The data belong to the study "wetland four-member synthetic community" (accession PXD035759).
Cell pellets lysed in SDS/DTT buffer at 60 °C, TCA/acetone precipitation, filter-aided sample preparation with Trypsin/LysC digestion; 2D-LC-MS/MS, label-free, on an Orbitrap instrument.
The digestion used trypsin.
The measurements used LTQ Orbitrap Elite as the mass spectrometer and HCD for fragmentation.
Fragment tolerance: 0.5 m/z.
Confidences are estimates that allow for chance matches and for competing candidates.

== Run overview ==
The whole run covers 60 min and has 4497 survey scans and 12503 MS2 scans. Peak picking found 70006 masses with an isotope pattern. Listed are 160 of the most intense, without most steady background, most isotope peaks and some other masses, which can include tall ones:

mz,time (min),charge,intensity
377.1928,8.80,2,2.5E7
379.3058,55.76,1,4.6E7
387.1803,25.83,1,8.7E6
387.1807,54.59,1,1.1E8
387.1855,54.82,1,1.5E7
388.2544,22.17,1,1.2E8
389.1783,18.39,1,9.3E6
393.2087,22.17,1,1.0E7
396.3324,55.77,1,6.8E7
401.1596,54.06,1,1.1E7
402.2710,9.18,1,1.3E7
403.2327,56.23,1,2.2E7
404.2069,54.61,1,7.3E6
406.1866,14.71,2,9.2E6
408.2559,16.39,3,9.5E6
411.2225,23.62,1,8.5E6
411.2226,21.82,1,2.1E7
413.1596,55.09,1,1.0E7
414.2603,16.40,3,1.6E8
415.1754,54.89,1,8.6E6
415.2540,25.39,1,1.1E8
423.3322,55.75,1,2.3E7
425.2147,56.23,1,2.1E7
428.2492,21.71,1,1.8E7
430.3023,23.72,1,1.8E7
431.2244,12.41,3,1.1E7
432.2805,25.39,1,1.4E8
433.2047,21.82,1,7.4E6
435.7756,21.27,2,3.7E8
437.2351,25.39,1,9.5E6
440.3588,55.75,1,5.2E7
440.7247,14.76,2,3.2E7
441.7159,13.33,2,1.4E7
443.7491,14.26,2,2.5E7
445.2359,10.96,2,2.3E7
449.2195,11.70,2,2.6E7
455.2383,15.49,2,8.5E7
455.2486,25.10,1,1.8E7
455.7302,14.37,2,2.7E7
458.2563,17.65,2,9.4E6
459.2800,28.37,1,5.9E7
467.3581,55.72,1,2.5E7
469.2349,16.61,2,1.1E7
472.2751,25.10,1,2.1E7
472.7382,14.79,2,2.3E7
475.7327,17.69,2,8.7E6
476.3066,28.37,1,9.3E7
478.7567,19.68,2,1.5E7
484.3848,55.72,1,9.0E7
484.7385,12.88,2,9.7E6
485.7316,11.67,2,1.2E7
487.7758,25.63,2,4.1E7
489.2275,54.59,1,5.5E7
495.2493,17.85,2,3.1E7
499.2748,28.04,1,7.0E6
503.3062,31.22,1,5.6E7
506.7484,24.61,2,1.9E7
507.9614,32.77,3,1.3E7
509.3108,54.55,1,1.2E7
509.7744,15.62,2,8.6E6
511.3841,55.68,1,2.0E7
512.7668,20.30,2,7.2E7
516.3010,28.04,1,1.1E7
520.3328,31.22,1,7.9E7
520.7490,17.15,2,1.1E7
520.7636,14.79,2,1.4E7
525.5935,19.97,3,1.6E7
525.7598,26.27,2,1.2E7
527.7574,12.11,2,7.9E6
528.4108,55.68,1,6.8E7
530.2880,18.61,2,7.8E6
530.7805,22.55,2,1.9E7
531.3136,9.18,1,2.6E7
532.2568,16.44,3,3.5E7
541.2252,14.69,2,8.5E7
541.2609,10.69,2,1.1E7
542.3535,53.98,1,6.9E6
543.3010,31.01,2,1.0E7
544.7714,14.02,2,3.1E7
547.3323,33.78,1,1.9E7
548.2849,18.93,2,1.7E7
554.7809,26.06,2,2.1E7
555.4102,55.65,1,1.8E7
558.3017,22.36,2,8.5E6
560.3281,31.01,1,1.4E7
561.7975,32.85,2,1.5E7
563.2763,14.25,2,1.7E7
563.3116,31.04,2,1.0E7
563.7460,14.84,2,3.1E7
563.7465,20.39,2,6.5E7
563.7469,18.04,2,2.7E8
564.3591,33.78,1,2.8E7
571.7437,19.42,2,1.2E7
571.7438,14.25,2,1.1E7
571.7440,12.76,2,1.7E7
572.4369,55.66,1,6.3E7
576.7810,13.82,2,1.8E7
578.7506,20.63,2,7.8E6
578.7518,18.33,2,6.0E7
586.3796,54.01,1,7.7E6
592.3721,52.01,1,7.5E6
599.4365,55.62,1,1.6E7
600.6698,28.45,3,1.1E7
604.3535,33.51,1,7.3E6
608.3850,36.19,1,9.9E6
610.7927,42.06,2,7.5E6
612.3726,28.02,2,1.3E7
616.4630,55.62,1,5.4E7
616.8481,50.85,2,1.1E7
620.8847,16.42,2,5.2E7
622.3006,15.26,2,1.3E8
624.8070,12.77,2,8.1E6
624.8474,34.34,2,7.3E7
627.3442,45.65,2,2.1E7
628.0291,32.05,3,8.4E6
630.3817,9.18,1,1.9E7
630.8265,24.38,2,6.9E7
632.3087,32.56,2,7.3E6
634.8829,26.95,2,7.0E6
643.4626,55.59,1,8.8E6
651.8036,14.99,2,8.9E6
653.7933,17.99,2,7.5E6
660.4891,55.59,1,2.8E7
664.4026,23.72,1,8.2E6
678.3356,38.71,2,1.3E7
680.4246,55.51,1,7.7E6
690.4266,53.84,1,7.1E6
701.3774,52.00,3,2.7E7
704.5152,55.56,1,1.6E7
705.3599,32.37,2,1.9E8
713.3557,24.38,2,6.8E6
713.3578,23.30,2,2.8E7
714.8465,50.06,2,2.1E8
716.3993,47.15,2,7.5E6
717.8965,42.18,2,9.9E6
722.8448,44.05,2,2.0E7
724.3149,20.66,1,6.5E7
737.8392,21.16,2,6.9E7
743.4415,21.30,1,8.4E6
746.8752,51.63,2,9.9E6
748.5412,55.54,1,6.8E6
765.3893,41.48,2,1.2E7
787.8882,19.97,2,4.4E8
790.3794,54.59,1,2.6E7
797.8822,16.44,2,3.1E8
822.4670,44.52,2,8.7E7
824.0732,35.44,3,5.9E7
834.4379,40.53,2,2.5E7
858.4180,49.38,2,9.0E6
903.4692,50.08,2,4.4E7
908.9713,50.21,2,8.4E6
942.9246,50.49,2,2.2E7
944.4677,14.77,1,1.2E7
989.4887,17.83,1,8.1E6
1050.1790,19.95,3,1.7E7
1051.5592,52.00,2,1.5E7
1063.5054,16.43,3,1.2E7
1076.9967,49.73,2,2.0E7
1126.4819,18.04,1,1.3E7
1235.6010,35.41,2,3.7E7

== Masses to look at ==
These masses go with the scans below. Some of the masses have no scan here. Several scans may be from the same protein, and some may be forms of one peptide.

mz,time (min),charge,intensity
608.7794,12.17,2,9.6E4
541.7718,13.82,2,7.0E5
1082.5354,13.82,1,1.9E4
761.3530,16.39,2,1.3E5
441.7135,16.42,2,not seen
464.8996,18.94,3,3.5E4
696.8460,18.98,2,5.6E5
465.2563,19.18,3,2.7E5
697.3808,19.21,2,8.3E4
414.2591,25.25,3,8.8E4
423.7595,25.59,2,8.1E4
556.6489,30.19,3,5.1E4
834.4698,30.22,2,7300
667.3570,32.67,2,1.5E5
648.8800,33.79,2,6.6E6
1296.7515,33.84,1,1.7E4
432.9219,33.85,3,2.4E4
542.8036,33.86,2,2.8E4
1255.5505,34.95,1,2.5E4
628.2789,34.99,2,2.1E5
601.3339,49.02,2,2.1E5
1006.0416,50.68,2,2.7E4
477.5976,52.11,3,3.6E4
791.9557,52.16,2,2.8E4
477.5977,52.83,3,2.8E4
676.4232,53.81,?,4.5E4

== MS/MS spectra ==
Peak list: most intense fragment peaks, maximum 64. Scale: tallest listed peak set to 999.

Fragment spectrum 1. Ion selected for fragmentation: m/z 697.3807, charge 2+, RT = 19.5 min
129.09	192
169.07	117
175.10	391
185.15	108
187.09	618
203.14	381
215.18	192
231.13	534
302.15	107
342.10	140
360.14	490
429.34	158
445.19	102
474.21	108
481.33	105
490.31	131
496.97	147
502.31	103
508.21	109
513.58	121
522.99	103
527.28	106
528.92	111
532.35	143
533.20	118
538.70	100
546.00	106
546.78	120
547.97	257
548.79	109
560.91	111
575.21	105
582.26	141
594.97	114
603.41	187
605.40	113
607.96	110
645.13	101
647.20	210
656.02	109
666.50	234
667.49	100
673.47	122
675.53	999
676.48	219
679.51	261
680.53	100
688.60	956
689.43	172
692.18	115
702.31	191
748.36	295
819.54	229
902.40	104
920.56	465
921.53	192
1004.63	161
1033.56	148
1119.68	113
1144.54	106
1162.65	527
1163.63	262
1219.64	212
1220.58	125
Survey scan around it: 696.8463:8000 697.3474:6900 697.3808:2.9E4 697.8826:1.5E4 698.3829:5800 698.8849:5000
Fragment ions: 175.10: y1 +R, 445.19: y4 +NGV, 502.31: y5 +G, 603.41: y6 +T, 702.31: y7 +V, 546.78: y10++ +AYR, 215.18: b2 +TL, 302.15: b3 +S, 560.91: b11++, 1219.64: b12 +V, 187.09: a2, 508.21: a5, 688.60: parent-H2O++, 1220.58: b12 13C
Assignment: TLSAYRVTGNGVR
P(correct): 99%
Protein: SH3 type 3 domain protein (Ccel_1893, B8I398)

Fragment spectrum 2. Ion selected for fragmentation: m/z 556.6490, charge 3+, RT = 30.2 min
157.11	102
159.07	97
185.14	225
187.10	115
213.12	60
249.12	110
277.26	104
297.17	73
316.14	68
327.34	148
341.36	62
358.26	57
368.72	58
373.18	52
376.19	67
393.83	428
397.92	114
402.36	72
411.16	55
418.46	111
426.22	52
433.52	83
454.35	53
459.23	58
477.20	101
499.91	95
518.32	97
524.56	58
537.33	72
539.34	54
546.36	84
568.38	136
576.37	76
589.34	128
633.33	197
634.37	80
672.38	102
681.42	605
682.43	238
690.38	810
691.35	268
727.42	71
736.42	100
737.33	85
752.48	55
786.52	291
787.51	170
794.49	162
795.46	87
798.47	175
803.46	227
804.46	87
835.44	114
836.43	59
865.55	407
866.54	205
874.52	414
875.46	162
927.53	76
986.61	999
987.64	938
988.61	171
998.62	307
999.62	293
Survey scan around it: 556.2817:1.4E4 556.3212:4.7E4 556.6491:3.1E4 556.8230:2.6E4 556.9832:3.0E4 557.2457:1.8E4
Fragment ions: 358.26: y4, 459.23: y5 +T, 546.36: y6 +S, 633.33: y7 +S, 690.38: y8 +G, 803.46: y9 +I, 402.36: y9++, 874.52: y10 +A, 454.35: b4, 568.38: b5 +N, 681.42: b6 +I, 794.49: b7 +I, 397.92: b7++, 865.55: b8 +A, 433.52: b8++, 518.32: b10++ +IG, 752.48: b16-H2O++, 297.17: a3, 672.38: y14++ or y8-H2O, 634.37: y7 13C, 682.43: b6 13C, 691.35: y8 13C, 795.46: b7 13C, 804.46: y9 13C, 866.54: b8 13C, 875.46: y10 13C
Assignment: KPVENIIAIGSSTGGPK
P(correct): 99%
Protein: Protein-glutamate methylesterase/protein-glutamine glutaminase (cheB, B8I3N1)

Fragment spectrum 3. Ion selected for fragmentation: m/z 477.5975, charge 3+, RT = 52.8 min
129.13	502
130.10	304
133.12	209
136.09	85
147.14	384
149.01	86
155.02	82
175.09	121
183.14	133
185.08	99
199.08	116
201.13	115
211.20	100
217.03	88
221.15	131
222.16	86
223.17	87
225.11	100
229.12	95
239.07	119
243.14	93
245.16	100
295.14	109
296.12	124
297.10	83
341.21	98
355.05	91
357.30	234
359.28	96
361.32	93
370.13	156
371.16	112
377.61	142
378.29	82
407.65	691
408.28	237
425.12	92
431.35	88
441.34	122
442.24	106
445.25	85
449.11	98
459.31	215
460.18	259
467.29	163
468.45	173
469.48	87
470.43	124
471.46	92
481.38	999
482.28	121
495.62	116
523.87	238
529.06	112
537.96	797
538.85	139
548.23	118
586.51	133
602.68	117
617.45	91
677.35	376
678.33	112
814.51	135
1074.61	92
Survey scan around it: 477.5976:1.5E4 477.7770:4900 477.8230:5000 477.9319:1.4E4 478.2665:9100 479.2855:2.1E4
Fragment ions: 147.14: y1 +K, 357.30: y3 +PI, 470.43: y4 +I, 617.45: y5 +F, 225.11: b3++ +RYE, 548.23: b4 +V, 677.35: b5 +E, 814.51: b6 +H, 407.65: b6++, 481.38: b7++ +F, 1074.61: b8 +I, 537.96: b8++, 586.51: b9++ +P, 129.13: a1 or y1-H2O, 136.09: immonium Y, 678.33: b5 13C
Assignment: RYEVEHFIPIK
P(correct): 99%
Protein: Knr4/Smi1-like domain-containing protein (Ccel_1495, B8I222)

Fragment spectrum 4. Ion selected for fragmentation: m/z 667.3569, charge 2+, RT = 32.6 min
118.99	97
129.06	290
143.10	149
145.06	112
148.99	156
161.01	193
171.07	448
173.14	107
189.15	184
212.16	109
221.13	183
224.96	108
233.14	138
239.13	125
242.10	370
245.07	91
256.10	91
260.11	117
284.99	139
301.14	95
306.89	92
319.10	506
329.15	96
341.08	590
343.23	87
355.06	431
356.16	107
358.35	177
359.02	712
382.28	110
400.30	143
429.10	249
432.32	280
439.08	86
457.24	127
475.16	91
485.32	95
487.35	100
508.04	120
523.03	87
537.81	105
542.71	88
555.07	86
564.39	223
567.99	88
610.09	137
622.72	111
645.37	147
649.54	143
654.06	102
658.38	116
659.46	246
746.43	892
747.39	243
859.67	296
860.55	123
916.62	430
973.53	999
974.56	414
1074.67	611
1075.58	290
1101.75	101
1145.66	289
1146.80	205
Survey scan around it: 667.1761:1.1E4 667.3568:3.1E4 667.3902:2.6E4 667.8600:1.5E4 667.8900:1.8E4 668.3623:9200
Fragment ions: 319.10: y3 +SGR, 432.32: y4 +I, 659.46: y6 +NL, 746.43: y7 +S, 859.67: y8 +I, 916.62: y9 +G, 973.53: y10 +G, 487.35: y10++, 1074.67: y11 +T, 537.81: y11++, 1145.66: y12 +A, 189.15: b2 +ST, 260.11: b3 +A, 475.16: b6 +TGG, 171.07: b2-H2O, 242.10: b3-H2O, 343.23: b4-H2O, 400.30: b5-H2O, 457.24: b6-H2O, 658.38: parent-H2O++, 747.39: y7 13C, 860.55: y8 13C, 974.56: y10 13C, 1075.58: y11 13C, 1146.80: y12 13C
Assignment: STATGGISNLISGR
P(correct): 99%
Protein: Uncharacterized protein (Ccel_2923, B8I8B7)

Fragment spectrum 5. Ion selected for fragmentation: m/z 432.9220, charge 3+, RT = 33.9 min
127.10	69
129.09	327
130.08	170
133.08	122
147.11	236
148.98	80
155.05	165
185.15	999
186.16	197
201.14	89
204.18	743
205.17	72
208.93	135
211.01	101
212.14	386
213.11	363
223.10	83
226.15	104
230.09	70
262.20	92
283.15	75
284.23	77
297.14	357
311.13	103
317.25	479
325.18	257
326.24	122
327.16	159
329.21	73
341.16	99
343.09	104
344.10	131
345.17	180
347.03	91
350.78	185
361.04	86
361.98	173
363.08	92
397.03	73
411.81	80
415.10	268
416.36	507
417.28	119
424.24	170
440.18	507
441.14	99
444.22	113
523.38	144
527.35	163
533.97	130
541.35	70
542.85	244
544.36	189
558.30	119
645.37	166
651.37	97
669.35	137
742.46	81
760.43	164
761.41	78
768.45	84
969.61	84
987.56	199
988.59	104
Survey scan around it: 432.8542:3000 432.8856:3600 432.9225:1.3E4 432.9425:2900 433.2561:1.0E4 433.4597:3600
Fragment ions: 147.11: y1 +K, 204.18: y2 +G, 317.25: y3 +I, 416.36: y4 +V, 544.36: y5 +Q, 645.37: y6 +T, 760.43: y7 +D, 987.56: y10 +GGI, 542.85: y11++ +P, 424.24: b5, 327.16: b7++ +ID, 129.09: y1-H2O, 527.35: y5-NH3, 742.46: y7-H2O, 533.97: y11-H2O++, 185.15: a2, 417.28: y4 13C, 761.41: y7 13C, 988.59: y10 13C
Assignment: VLPGGIDTQVIGK
P(correct): 99%
Protein: Uncharacterized protein (Ccel_0895, B8I8N4)

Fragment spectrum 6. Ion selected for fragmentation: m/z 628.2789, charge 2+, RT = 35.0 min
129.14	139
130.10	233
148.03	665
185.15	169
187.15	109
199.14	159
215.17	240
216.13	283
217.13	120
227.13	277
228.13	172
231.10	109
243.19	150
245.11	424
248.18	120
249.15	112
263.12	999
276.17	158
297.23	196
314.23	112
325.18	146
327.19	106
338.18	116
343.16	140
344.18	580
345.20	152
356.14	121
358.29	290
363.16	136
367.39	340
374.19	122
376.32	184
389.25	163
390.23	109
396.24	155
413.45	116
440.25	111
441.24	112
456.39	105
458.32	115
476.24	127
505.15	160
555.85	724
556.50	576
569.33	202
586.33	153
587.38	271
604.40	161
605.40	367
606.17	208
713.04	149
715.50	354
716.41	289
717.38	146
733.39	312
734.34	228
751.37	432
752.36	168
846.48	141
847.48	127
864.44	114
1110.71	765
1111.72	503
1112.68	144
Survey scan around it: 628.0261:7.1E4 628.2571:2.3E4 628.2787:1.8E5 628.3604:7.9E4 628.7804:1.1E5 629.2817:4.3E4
Fragment ions: 148.03: y1 +E, 263.12: y2 +D, 505.15: y4 +IE, 276.17: b2 +QF, 389.25: b3 +I, 604.40: b5 +NT, 751.37: b6 +M(+15.99), 864.44: b7 +I, 130.10: y1-H2O, 374.19: y3-H2O, 586.33: b5-H2O, 587.38: b5-NH3, 733.39: b6-H2O, 846.48: b7-H2O, 248.18: a2, 752.36: b6 13C
Assignment: QFINTM(+15.99)IEDE
P(correct): 99%
Protein: Knr4/Smi1-like domain-containing protein (Ccel_1495, B8I222)

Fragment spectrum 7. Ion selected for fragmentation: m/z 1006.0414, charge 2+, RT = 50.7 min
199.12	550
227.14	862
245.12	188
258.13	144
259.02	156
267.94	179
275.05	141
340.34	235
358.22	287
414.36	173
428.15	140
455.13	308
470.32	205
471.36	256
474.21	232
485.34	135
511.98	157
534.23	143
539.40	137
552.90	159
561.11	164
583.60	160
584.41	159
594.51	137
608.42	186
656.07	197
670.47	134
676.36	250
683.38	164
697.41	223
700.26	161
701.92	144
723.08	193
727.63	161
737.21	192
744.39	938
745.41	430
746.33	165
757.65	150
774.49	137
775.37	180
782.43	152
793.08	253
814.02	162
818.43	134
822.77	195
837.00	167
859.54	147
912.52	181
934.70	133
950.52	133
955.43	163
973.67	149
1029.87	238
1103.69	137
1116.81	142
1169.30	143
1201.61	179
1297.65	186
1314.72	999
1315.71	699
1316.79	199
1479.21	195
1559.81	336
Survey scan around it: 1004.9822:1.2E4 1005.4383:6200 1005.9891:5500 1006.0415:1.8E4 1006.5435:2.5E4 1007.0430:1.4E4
Fragment ions: 275.05: y2 +QK, 534.23: y4 +MQ, 744.39: y6 +PL, 859.54: y7 +D, 1314.72: y12, 227.14: b2 +LI, 340.34: b3 +I, 697.41: b6 +LDE, 258.13: y2-NH3, 1297.65: y12-NH3, 199.12: a2, 745.41: y6 13C, 1315.71: y12 13C
Assignment: LIILDEPTSGLDPLMQQK
P(correct): 99%
Protein: ABC transporter related (Ccel_2159, B8I468)

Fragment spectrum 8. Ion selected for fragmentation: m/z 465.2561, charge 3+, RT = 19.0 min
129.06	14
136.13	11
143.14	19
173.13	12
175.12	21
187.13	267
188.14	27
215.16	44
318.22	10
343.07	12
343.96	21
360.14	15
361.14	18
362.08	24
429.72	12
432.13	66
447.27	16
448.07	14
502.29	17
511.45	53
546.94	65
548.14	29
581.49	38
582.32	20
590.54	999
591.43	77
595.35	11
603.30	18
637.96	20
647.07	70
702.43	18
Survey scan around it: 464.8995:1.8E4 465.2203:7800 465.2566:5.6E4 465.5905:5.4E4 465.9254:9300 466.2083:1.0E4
The same neutral mass as scan 1, in a different charge state. Shared peaks include scan 1's b2, y1, y6, y7 and y10++.
Fragment ions: 175.12: y1 +R, 603.30: y6, 702.43: y7 +V, 511.45: y9++ +YR, 546.94: y10++ +A, 590.54: y11++ +S, 647.07: y12++ +L, 215.16: b2 +TL, 581.49: y11-H2O++, 187.13: a2
Assignment: TLSAYRVTGNGVR
P(correct): 99%
Protein: SH3 type 3 domain protein (Ccel_1893, B8I398)

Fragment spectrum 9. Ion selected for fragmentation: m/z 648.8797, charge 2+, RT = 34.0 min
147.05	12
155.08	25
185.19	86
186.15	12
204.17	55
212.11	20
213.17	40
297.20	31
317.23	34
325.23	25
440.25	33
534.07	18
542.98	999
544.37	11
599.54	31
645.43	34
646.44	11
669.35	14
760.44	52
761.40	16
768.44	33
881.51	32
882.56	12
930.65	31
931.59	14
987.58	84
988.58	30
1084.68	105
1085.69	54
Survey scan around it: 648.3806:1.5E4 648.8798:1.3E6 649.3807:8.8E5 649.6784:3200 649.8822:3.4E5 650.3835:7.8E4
Same neutral mass as scan 5, at another charge and at about the same time. Recurring here: scan 5's y1, y2, y3, y5, y6, y7, y10 and y11++.
Fragment ions: 147.05: y1 +K, 204.17: y2 +G, 317.23: y3 +I, 544.37: y5 +QV, 645.43: y6 +T, 760.44: y7 +D, 930.65: y9 +GI, 987.58: y10 +G, 1084.68: y11 +P, 542.98: y11++, 599.54: y12++ +L, 213.17: b2 +VL, 881.51: b9, 185.19: a2, 646.44: y6 13C, 761.40: y7 13C, 882.56: b9 13C, 931.59: y9 13C, 988.58: y10 13C, 1085.69: y11 13C
Assignment: VLPGGIDTQVIGK
P(correct): 99%
Protein: Uncharacterized protein (Ccel_0895, B8I8N4)

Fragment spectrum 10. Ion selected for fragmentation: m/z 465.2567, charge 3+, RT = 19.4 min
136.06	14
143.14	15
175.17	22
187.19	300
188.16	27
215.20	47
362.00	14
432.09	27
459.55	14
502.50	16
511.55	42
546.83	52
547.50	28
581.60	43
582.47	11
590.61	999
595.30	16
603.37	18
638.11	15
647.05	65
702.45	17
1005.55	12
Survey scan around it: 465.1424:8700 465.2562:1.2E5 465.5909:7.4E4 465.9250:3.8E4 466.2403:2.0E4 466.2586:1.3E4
The same neutral mass as scan 1, at another charge and at about the same time. Recurring here: scan 1's b2, y1, y6, y7 and y10++.
Fragment ions: 175.17: y1 +R, 603.37: y6, 702.45: y7 +V, 511.55: y9++ +YR, 546.83: y10++ +A, 590.61: y11++ +S, 647.05: y12++ +L, 215.20: b2 +TL, 581.60: y11-H2O++, 187.19: a2
Assignment: TLSAYRVTGNGVR
P(correct): 99%
Protein: SH3 type 3 domain protein (Ccel_1893, B8I398)

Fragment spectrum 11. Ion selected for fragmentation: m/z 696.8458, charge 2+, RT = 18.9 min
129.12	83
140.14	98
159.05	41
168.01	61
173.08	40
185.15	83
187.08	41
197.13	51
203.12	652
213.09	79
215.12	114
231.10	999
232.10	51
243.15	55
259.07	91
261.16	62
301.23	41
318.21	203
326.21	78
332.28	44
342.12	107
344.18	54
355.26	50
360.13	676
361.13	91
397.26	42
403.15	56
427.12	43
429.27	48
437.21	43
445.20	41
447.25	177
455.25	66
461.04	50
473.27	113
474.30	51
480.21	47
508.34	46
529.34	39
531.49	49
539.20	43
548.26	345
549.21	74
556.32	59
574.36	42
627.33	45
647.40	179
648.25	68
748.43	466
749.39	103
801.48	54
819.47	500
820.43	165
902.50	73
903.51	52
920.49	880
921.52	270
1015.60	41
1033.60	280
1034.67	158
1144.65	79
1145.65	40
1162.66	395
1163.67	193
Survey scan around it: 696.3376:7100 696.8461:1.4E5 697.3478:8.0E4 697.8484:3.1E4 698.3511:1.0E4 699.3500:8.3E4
Fragment ions: 261.16: y2 +NK, 318.21: y3 +G, 447.25: y4 +E, 548.26: y5 +T, 647.40: y6 +V, 748.43: y7 +T, 819.47: y8 +A, 920.49: y9 +T, 1033.60: y10 +L, 1162.66: y11 +E, 231.10: b2 +TE, 360.13: b3 +E, 473.27: b4 +L, 574.36: b5 +T, 129.12: y1-H2O, 243.15: y2-H2O, 301.23: y3-NH3, 429.27: y4-H2O, 801.48: y8-H2O, 902.50: y9-H2O, 1015.60: y10-H2O, 1144.65: y11-H2O, 213.09: b2-H2O, 342.12: b3-H2O, 455.25: b4-H2O, 556.32: b5-H2O, 627.33: b6-H2O, 203.12: a2, 332.28: a3, 445.20: a4, 361.13: b3 13C, 549.21: y5 13C, 648.25: y6 13C, 749.39: y7 13C, 820.43: y8 13C, 921.52: y9 13C, 1034.67: y10 13C, 1163.67: y11 13C
Assignment: TEELTATVTEGNK
P(correct): 99%
Protein: S-layer-related duplication domain protein (MCON_1153, F4BZQ7, Methanothrix soehngenii)

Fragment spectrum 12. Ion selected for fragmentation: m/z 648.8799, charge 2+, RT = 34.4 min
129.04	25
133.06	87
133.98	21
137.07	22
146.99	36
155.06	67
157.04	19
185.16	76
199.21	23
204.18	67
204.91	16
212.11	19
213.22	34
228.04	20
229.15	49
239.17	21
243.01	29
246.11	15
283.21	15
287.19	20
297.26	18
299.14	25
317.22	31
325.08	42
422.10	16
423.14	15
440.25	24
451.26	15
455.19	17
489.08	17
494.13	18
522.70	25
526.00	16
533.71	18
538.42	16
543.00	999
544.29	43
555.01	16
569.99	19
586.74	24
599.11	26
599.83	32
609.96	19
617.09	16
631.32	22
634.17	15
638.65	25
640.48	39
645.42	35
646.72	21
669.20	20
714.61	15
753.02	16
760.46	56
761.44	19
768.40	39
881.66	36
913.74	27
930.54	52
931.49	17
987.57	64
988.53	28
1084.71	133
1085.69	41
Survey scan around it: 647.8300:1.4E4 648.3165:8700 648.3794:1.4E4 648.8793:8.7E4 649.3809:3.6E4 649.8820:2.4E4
Same precursor as scan 9 and at about the same time. The peaks in common include scan 9's y3, y5, y6, y7, y9, y10, y11 and y11++.
Fragment ions: 146.99: y1 +K, 204.18: y2 +G, 317.22: y3 +I, 544.29: y5 +QV, 645.42: y6 +T, 760.46: y7 +D, 930.54: y9 +GI, 987.57: y10 +G, 1084.71: y11 +P, 543.00: y11++, 213.22: b2 +VL, 129.04: y1-H2O, 299.14: y3-H2O, 185.16: a2, 761.44: y7 13C, 931.49: y9 13C, 988.53: y10 13C, 1085.69: y11 13C
Assignment: VLPGGIDTQVIGK
P(correct): 99%
Protein: Uncharacterized protein (Ccel_0895, B8I8N4)

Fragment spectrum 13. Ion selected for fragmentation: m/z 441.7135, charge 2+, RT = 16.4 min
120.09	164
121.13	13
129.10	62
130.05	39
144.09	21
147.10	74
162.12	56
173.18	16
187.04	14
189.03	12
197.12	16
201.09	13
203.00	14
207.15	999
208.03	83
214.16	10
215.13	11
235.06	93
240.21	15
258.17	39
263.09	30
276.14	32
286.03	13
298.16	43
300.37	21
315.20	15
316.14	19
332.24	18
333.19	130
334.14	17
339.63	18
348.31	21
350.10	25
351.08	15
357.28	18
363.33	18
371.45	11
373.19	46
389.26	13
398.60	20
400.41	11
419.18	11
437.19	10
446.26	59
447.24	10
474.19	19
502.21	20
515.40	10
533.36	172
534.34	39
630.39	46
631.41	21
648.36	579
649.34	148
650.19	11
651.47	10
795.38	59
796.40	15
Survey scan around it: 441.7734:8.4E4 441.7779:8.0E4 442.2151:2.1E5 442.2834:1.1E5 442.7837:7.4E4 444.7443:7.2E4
Fragment ions: 147.10: y1 +K, 276.14: y2 +E, 333.19: y3 +G, 446.26: y4 +L, 533.36: y5 +S, 648.36: y6 +D, 795.38: y7 +F, 235.06: b2 +SF, 350.10: b3 +D, 129.10: y1-H2O, 630.39: y6-H2O, 207.15: a2, 120.09: immonium F, 447.24: y4 13C, 534.34: y5 13C, 631.41: y6-H2O 13C, 649.34: y6 13C, 796.40: y7 13C
Assignment: SFDSLGEK
P(correct): 99%
Protein: Pyridoxal-5'-phosphate-dependent protein beta subunit (Ccel_0413, B8I5Y0)

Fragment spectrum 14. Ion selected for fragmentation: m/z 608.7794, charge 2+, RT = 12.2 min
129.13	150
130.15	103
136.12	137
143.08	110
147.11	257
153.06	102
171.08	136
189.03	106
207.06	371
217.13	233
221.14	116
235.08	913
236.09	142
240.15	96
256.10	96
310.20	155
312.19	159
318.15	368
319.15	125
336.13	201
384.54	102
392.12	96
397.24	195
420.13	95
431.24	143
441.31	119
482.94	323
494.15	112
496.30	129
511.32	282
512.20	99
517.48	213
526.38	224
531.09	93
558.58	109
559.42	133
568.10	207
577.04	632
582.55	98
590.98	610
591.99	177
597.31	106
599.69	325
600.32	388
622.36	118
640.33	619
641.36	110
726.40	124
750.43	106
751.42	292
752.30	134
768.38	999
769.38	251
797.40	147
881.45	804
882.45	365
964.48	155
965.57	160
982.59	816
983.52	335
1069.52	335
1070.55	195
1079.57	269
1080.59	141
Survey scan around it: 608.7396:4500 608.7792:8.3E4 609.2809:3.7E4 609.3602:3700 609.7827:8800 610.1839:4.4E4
Fragment ions: 147.11: y1 +K, 310.20: y2 +Y, 397.24: y3 +S, 511.32: y4 +N, 640.33: y5 +E, 768.38: y6 +Q, 881.45: y7 +L, 441.31: y7++, 982.59: y8 +T, 1069.52: y9 +S, 235.08: b2 +M(+15.99)S, 336.13: b3 +T, 129.13: y1-H2O, 964.48: y8-H2O, 217.13: b2-H2O, 318.15: b3-H2O, 431.24: b4-H2O, 207.06: a2, 599.69: parent-H2O++, 136.12: immonium Y, 512.20: y4 13C, 641.36: y5 13C, 769.38: y6 13C, 882.45: y7 13C, 983.52: y8 13C
Assignment: M(+15.99)STLQENSYK
P(correct): 99%
Protein: ABC transporter related (Ccel_2159, B8I468)

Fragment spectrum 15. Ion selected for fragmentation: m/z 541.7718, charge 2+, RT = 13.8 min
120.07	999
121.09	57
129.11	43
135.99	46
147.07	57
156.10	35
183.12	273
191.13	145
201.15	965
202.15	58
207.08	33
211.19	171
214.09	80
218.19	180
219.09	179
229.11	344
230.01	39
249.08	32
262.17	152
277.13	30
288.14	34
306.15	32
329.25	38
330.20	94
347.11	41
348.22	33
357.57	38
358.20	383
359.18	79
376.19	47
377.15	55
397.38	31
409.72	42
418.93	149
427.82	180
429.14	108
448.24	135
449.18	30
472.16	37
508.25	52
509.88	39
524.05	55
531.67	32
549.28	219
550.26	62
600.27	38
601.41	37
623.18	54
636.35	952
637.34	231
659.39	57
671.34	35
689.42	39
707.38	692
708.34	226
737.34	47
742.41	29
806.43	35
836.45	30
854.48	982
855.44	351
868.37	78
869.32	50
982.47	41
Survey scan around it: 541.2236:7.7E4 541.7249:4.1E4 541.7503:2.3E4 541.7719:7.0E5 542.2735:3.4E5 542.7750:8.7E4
Fragment ions: 147.07: y1 +K, 218.19: y2 +A, 347.11: y3 +E, 448.24: y4 +T, 549.28: y5 +T, 636.35: y6 +S, 707.38: y7 +A, 854.48: y8 +F, 427.82: y8++, 229.11: b2 +EV, 376.19: b3 +F, 129.11: y1-H2O, 329.25: y3-H2O, 330.20: y3-NH3, 689.42: y7-H2O, 836.45: y8-H2O, 418.93: y8-H2O++, 211.19: b2-H2O, 358.20: b3-H2O, 429.14: b4-H2O, 201.15: a2, 120.07: immonium F, 449.18: y4 13C, 550.26: y5 13C, 637.34: y6 13C, 708.34: y7 13C, 855.44: y8 13C
Assignment: EVFASTTEAK
P(correct): 99%
Protein: UvrABC system protein A (uvrA, B8I431)

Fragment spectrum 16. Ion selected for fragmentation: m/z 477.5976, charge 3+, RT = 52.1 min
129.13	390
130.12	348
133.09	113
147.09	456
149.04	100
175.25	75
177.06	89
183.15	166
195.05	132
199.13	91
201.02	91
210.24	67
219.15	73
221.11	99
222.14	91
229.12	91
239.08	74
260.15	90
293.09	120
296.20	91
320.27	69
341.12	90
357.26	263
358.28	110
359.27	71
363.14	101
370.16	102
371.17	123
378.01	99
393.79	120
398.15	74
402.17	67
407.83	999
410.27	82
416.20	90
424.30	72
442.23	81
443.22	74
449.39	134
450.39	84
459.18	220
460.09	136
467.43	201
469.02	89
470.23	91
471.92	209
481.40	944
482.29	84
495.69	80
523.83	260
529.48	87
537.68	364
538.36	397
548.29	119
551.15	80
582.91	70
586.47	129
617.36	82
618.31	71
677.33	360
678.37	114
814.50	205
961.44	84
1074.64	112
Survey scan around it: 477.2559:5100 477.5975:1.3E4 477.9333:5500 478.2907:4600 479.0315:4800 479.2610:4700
The same precursor as scan 3. Recurring here: scan 3's b7++, b8, b8++, b9++, y1, y3, y4 and y5.
Fragment ions: 147.09: y1 +K, 260.15: y2 +I, 357.26: y3 +P, 470.23: y4 +I, 617.36: y5 +F, 378.01: y6++ +H, 442.23: y7++ +E, 320.27: b2 +RY, 548.29: b4 +EV, 677.33: b5 +E, 814.50: b6 +H, 407.83: b6++, 961.44: b7 +F, 481.40: b7++, 1074.64: b8 +I, 537.68: b8++, 586.47: b9++ +P, 129.13: a1 or y1-H2O, 471.92: parent-H2O+++, 678.37: b5 13C
Assignment: RYEVEHFIPIK
P(correct): 99%
Protein: Knr4/Smi1-like domain-containing protein (Ccel_1495, B8I222)

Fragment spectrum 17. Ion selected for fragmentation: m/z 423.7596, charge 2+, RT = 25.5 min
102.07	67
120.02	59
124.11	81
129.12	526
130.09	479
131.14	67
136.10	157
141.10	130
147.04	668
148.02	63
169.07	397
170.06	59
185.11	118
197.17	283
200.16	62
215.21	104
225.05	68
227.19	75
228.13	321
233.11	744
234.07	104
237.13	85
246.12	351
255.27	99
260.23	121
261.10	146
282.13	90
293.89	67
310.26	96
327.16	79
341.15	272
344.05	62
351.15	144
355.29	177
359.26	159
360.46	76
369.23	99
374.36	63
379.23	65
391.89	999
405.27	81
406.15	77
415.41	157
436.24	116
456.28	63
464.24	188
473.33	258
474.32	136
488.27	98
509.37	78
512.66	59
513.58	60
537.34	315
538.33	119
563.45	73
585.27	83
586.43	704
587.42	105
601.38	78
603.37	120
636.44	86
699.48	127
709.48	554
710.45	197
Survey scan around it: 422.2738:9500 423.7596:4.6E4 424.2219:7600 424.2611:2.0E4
Fragment ions: 147.04: y1 +K, 246.12: y2 +V, 359.26: y3 +I, 473.33: y4 +N, 237.13: y4++, 586.43: y5 +L, 293.89: y5++, 699.48: y6 +I, 261.10: b2 +M(+15.99)I, 488.27: b4 +LN, 601.38: b5 +I, 129.12: y1-H2O, 228.13: y2-H2O, 456.28: y4-NH3, 120.02: a1, 233.11: a2, 587.42: y5 13C
Assignment: M(+15.99)ILNIVK
P(correct): 99%
Protein: ABC transporter related (Ccel_1177, B8I034)

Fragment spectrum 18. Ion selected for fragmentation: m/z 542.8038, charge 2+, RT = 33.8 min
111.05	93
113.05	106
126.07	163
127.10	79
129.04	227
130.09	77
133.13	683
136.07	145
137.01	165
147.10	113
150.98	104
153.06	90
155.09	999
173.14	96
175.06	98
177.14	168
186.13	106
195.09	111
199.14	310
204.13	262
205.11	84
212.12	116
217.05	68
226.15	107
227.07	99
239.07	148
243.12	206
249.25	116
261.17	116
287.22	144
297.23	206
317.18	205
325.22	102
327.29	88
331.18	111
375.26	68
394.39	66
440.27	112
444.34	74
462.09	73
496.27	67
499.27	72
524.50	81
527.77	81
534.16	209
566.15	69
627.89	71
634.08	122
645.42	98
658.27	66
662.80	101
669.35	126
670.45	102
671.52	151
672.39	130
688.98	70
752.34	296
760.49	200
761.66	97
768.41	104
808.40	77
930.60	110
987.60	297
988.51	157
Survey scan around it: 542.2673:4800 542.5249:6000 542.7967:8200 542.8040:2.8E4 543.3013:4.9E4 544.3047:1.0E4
Compared with scan 5, the neutral mass is about 212.15 Da lighter. The two peak together, so the shorter may have broken off the longer in the ion source. Recurring here: scan 5's y1, y2, y3, y6, y7 and y10. Moved by the same mass: that scan's b5 to 212.12 (b3 here).
Fragment ions: 147.10: y1 +K, 204.13: y2 +G, 317.18: y3 +I, 645.42: y6 +TQV, 760.49: y7 +D, 930.60: y9 +GI, 987.60: y10 +G, 155.09: b2 +PG, 212.12: b3 +G, 325.22: b4 +I, 440.27: b5 +D, 669.35: b7 +TQ, 768.41: b8 +V, 129.04: y1-H2O, 186.13: y2-H2O, 137.01: b2-H2O, 297.23: a4, 761.66: y7 13C, 988.51: y10 13C
Assignment: PGGIDTQVIGK
P(correct): 99%
Protein: Uncharacterized protein (Ccel_0895, B8I8N4)

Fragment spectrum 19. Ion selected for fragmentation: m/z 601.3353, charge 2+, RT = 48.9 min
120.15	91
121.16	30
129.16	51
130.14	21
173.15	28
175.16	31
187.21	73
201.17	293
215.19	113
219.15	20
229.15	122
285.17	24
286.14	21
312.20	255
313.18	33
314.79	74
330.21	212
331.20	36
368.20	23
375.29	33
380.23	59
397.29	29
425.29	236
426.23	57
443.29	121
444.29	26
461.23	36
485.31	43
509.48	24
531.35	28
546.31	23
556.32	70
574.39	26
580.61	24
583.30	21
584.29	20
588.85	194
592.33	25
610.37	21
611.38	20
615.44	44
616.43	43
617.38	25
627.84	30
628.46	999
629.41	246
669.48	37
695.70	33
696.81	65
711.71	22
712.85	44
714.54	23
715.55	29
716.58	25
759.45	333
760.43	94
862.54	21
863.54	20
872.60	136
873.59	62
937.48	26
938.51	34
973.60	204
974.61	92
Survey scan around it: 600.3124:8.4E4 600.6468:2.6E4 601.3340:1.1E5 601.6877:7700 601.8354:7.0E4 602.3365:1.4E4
Fragment ions: 175.16: y1 +R, 375.29: y3 +SI, 531.35: y5 +GV, 628.46: y6 +P, 759.45: y7 +M, 380.23: y7++, 872.60: y8 +L, 973.60: y9 +T, 229.15: b2 +DI, 330.21: b3 +T, 443.29: b4 +L, 574.39: b5 +M, 610.37: y6-H2O, 312.20: b3-H2O, 425.29: b4-H2O, 556.32: b5-H2O, 201.17: a2, 546.31: a5, 426.23: b4-H2O 13C, 444.29: b4 13C, 629.41: y6 13C, 760.43: y7 13C, 873.59: y8 13C, 974.61: y9 13C
Assignment: DITLMPGVSIR
P(correct): 99%
Protein: S-layer-related duplication domain protein (MCON_1153, F4BZQ7, Methanothrix soehngenii)

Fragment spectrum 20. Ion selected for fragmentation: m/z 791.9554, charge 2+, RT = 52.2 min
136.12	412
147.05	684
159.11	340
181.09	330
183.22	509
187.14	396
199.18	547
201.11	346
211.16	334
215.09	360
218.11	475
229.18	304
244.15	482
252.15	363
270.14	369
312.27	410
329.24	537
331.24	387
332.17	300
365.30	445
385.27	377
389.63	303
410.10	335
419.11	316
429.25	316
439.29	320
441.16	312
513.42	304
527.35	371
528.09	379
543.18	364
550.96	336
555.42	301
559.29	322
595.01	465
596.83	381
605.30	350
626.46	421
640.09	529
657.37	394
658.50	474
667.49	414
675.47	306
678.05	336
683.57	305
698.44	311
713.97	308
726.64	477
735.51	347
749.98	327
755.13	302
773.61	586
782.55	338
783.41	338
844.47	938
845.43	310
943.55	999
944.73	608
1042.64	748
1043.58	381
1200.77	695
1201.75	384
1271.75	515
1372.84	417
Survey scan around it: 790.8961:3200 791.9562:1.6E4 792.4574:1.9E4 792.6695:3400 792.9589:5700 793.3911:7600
Fragment ions: 147.05: y1 +K, 218.11: y2 +A, 331.24: y3 +I, 559.29: y5 +ID, 658.50: y6 +V, 773.61: y7 +D, 844.47: y8 +A, 943.55: y9 +V, 1042.64: y10 +V, 1200.77: y12 +SA, 1271.75: y13 +A, 1372.84: y14 +T, 735.51: y15++ +P, 211.16: b2 +LP, 312.27: b3 +T, 365.30: b4-H2O, 183.22: a2, 783.41: parent-H2O++, 845.43: y8 13C, 944.73: y9 13C, 1043.58: y10 13C, 1201.75: y12 13C
Assignment: LPTASAVVADVIDIAK
P(correct): 99%
Protein: Homoserine dehydrogenase (Ccel_1452, B8I1Y0)

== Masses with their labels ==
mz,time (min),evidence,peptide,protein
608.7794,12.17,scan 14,M(+15.99)STLQENSYK,ABC transporter related (B8I468)
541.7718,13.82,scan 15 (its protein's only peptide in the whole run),EVFASTTEAK,uvrA (rests on one peptide)
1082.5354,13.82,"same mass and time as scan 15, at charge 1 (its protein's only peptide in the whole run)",EVFASTTEAK,uvrA (rests on one peptide)
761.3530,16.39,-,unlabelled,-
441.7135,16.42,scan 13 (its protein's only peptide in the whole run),SFDSLGEK,Pyridoxal-5'-phosphate-dependent protein beta subunit (B8I5Y0) (rests on one peptide)
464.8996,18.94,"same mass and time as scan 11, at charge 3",TEELTATVTEGNK,S-layer-related duplication domain protein (F4BZQ7)
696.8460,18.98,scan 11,TEELTATVTEGNK,S-layer-related duplication domain protein (F4BZQ7)
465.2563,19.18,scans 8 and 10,TLSAYRVTGNGVR,SH3 type 3 domain protein (B8I398)
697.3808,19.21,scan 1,TLSAYRVTGNGVR,SH3 type 3 domain protein (B8I398)
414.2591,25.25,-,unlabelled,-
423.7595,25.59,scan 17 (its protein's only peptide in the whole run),M(+15.99)ILNIVK,ABC transporter related (B8I034) (rests on one peptide)
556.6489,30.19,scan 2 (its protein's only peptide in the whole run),KPVENIIAIGSSTGGPK,cheB (rests on one peptide)
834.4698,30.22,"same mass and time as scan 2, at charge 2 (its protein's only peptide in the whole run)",KPVENIIAIGSSTGGPK,cheB (rests on one peptide)
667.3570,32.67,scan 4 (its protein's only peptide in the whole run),STATGGISNLISGR,Uncharacterized protein (B8I8B7) (rests on one peptide)
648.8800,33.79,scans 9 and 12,VLPGGIDTQVIGK,Uncharacterized protein (B8I8N4)
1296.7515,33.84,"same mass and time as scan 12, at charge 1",VLPGGIDTQVIGK,Uncharacterized protein (B8I8N4)
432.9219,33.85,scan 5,VLPGGIDTQVIGK,Uncharacterized protein (B8I8N4)
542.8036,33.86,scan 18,PGGIDTQVIGK,Uncharacterized protein (B8I8N4)
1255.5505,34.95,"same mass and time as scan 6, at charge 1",QFINTM(+15.99)IEDE,Knr4/Smi1-like domain-containing protein (B8I222)
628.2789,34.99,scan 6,QFINTM(+15.99)IEDE,Knr4/Smi1-like domain-containing protein (B8I222)
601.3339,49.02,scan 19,DITLMPGVSIR,S-layer-related duplication domain protein (F4BZQ7)
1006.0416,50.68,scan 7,LIILDEPTSGLDPLMQQK,ABC transporter related (B8I468)
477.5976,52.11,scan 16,RYEVEHFIPIK,Knr4/Smi1-like domain-containing protein (B8I222)
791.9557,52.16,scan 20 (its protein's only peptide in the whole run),LPTASAVVADVIDIAK,Homoserine dehydrogenase (B8I1Y0) (rests on one peptide)
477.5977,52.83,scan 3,RYEVEHFIPIK,Knr4/Smi1-like domain-containing protein (B8I222)
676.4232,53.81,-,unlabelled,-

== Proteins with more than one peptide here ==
- Scans 3, 6 and 16: 2 peptides of Knr4/Smi1-like domain-containing protein (Ccel_1495, B8I222). These scans cover residues 60-70 and 145-154 of its 154 residues.
- Scans 5, 9, 12 and 18: 2 peptides of Uncharacterized protein (Ccel_0895, B8I8N4). These scans cover residues 45-57 of its 139 residues.
- Scans 7 and 14: 2 peptides of ABC transporter related (Ccel_2159, B8I468). These scans cover residues 149-166 and 212-221 of its 293 residues.
- Scans 11 and 19: 2 peptides of S-layer-related duplication domain protein (MCON_1153, F4BZQ7, Methanothrix soehngenii). These scans cover residues 59-71 and 287-297 of its 698 residues.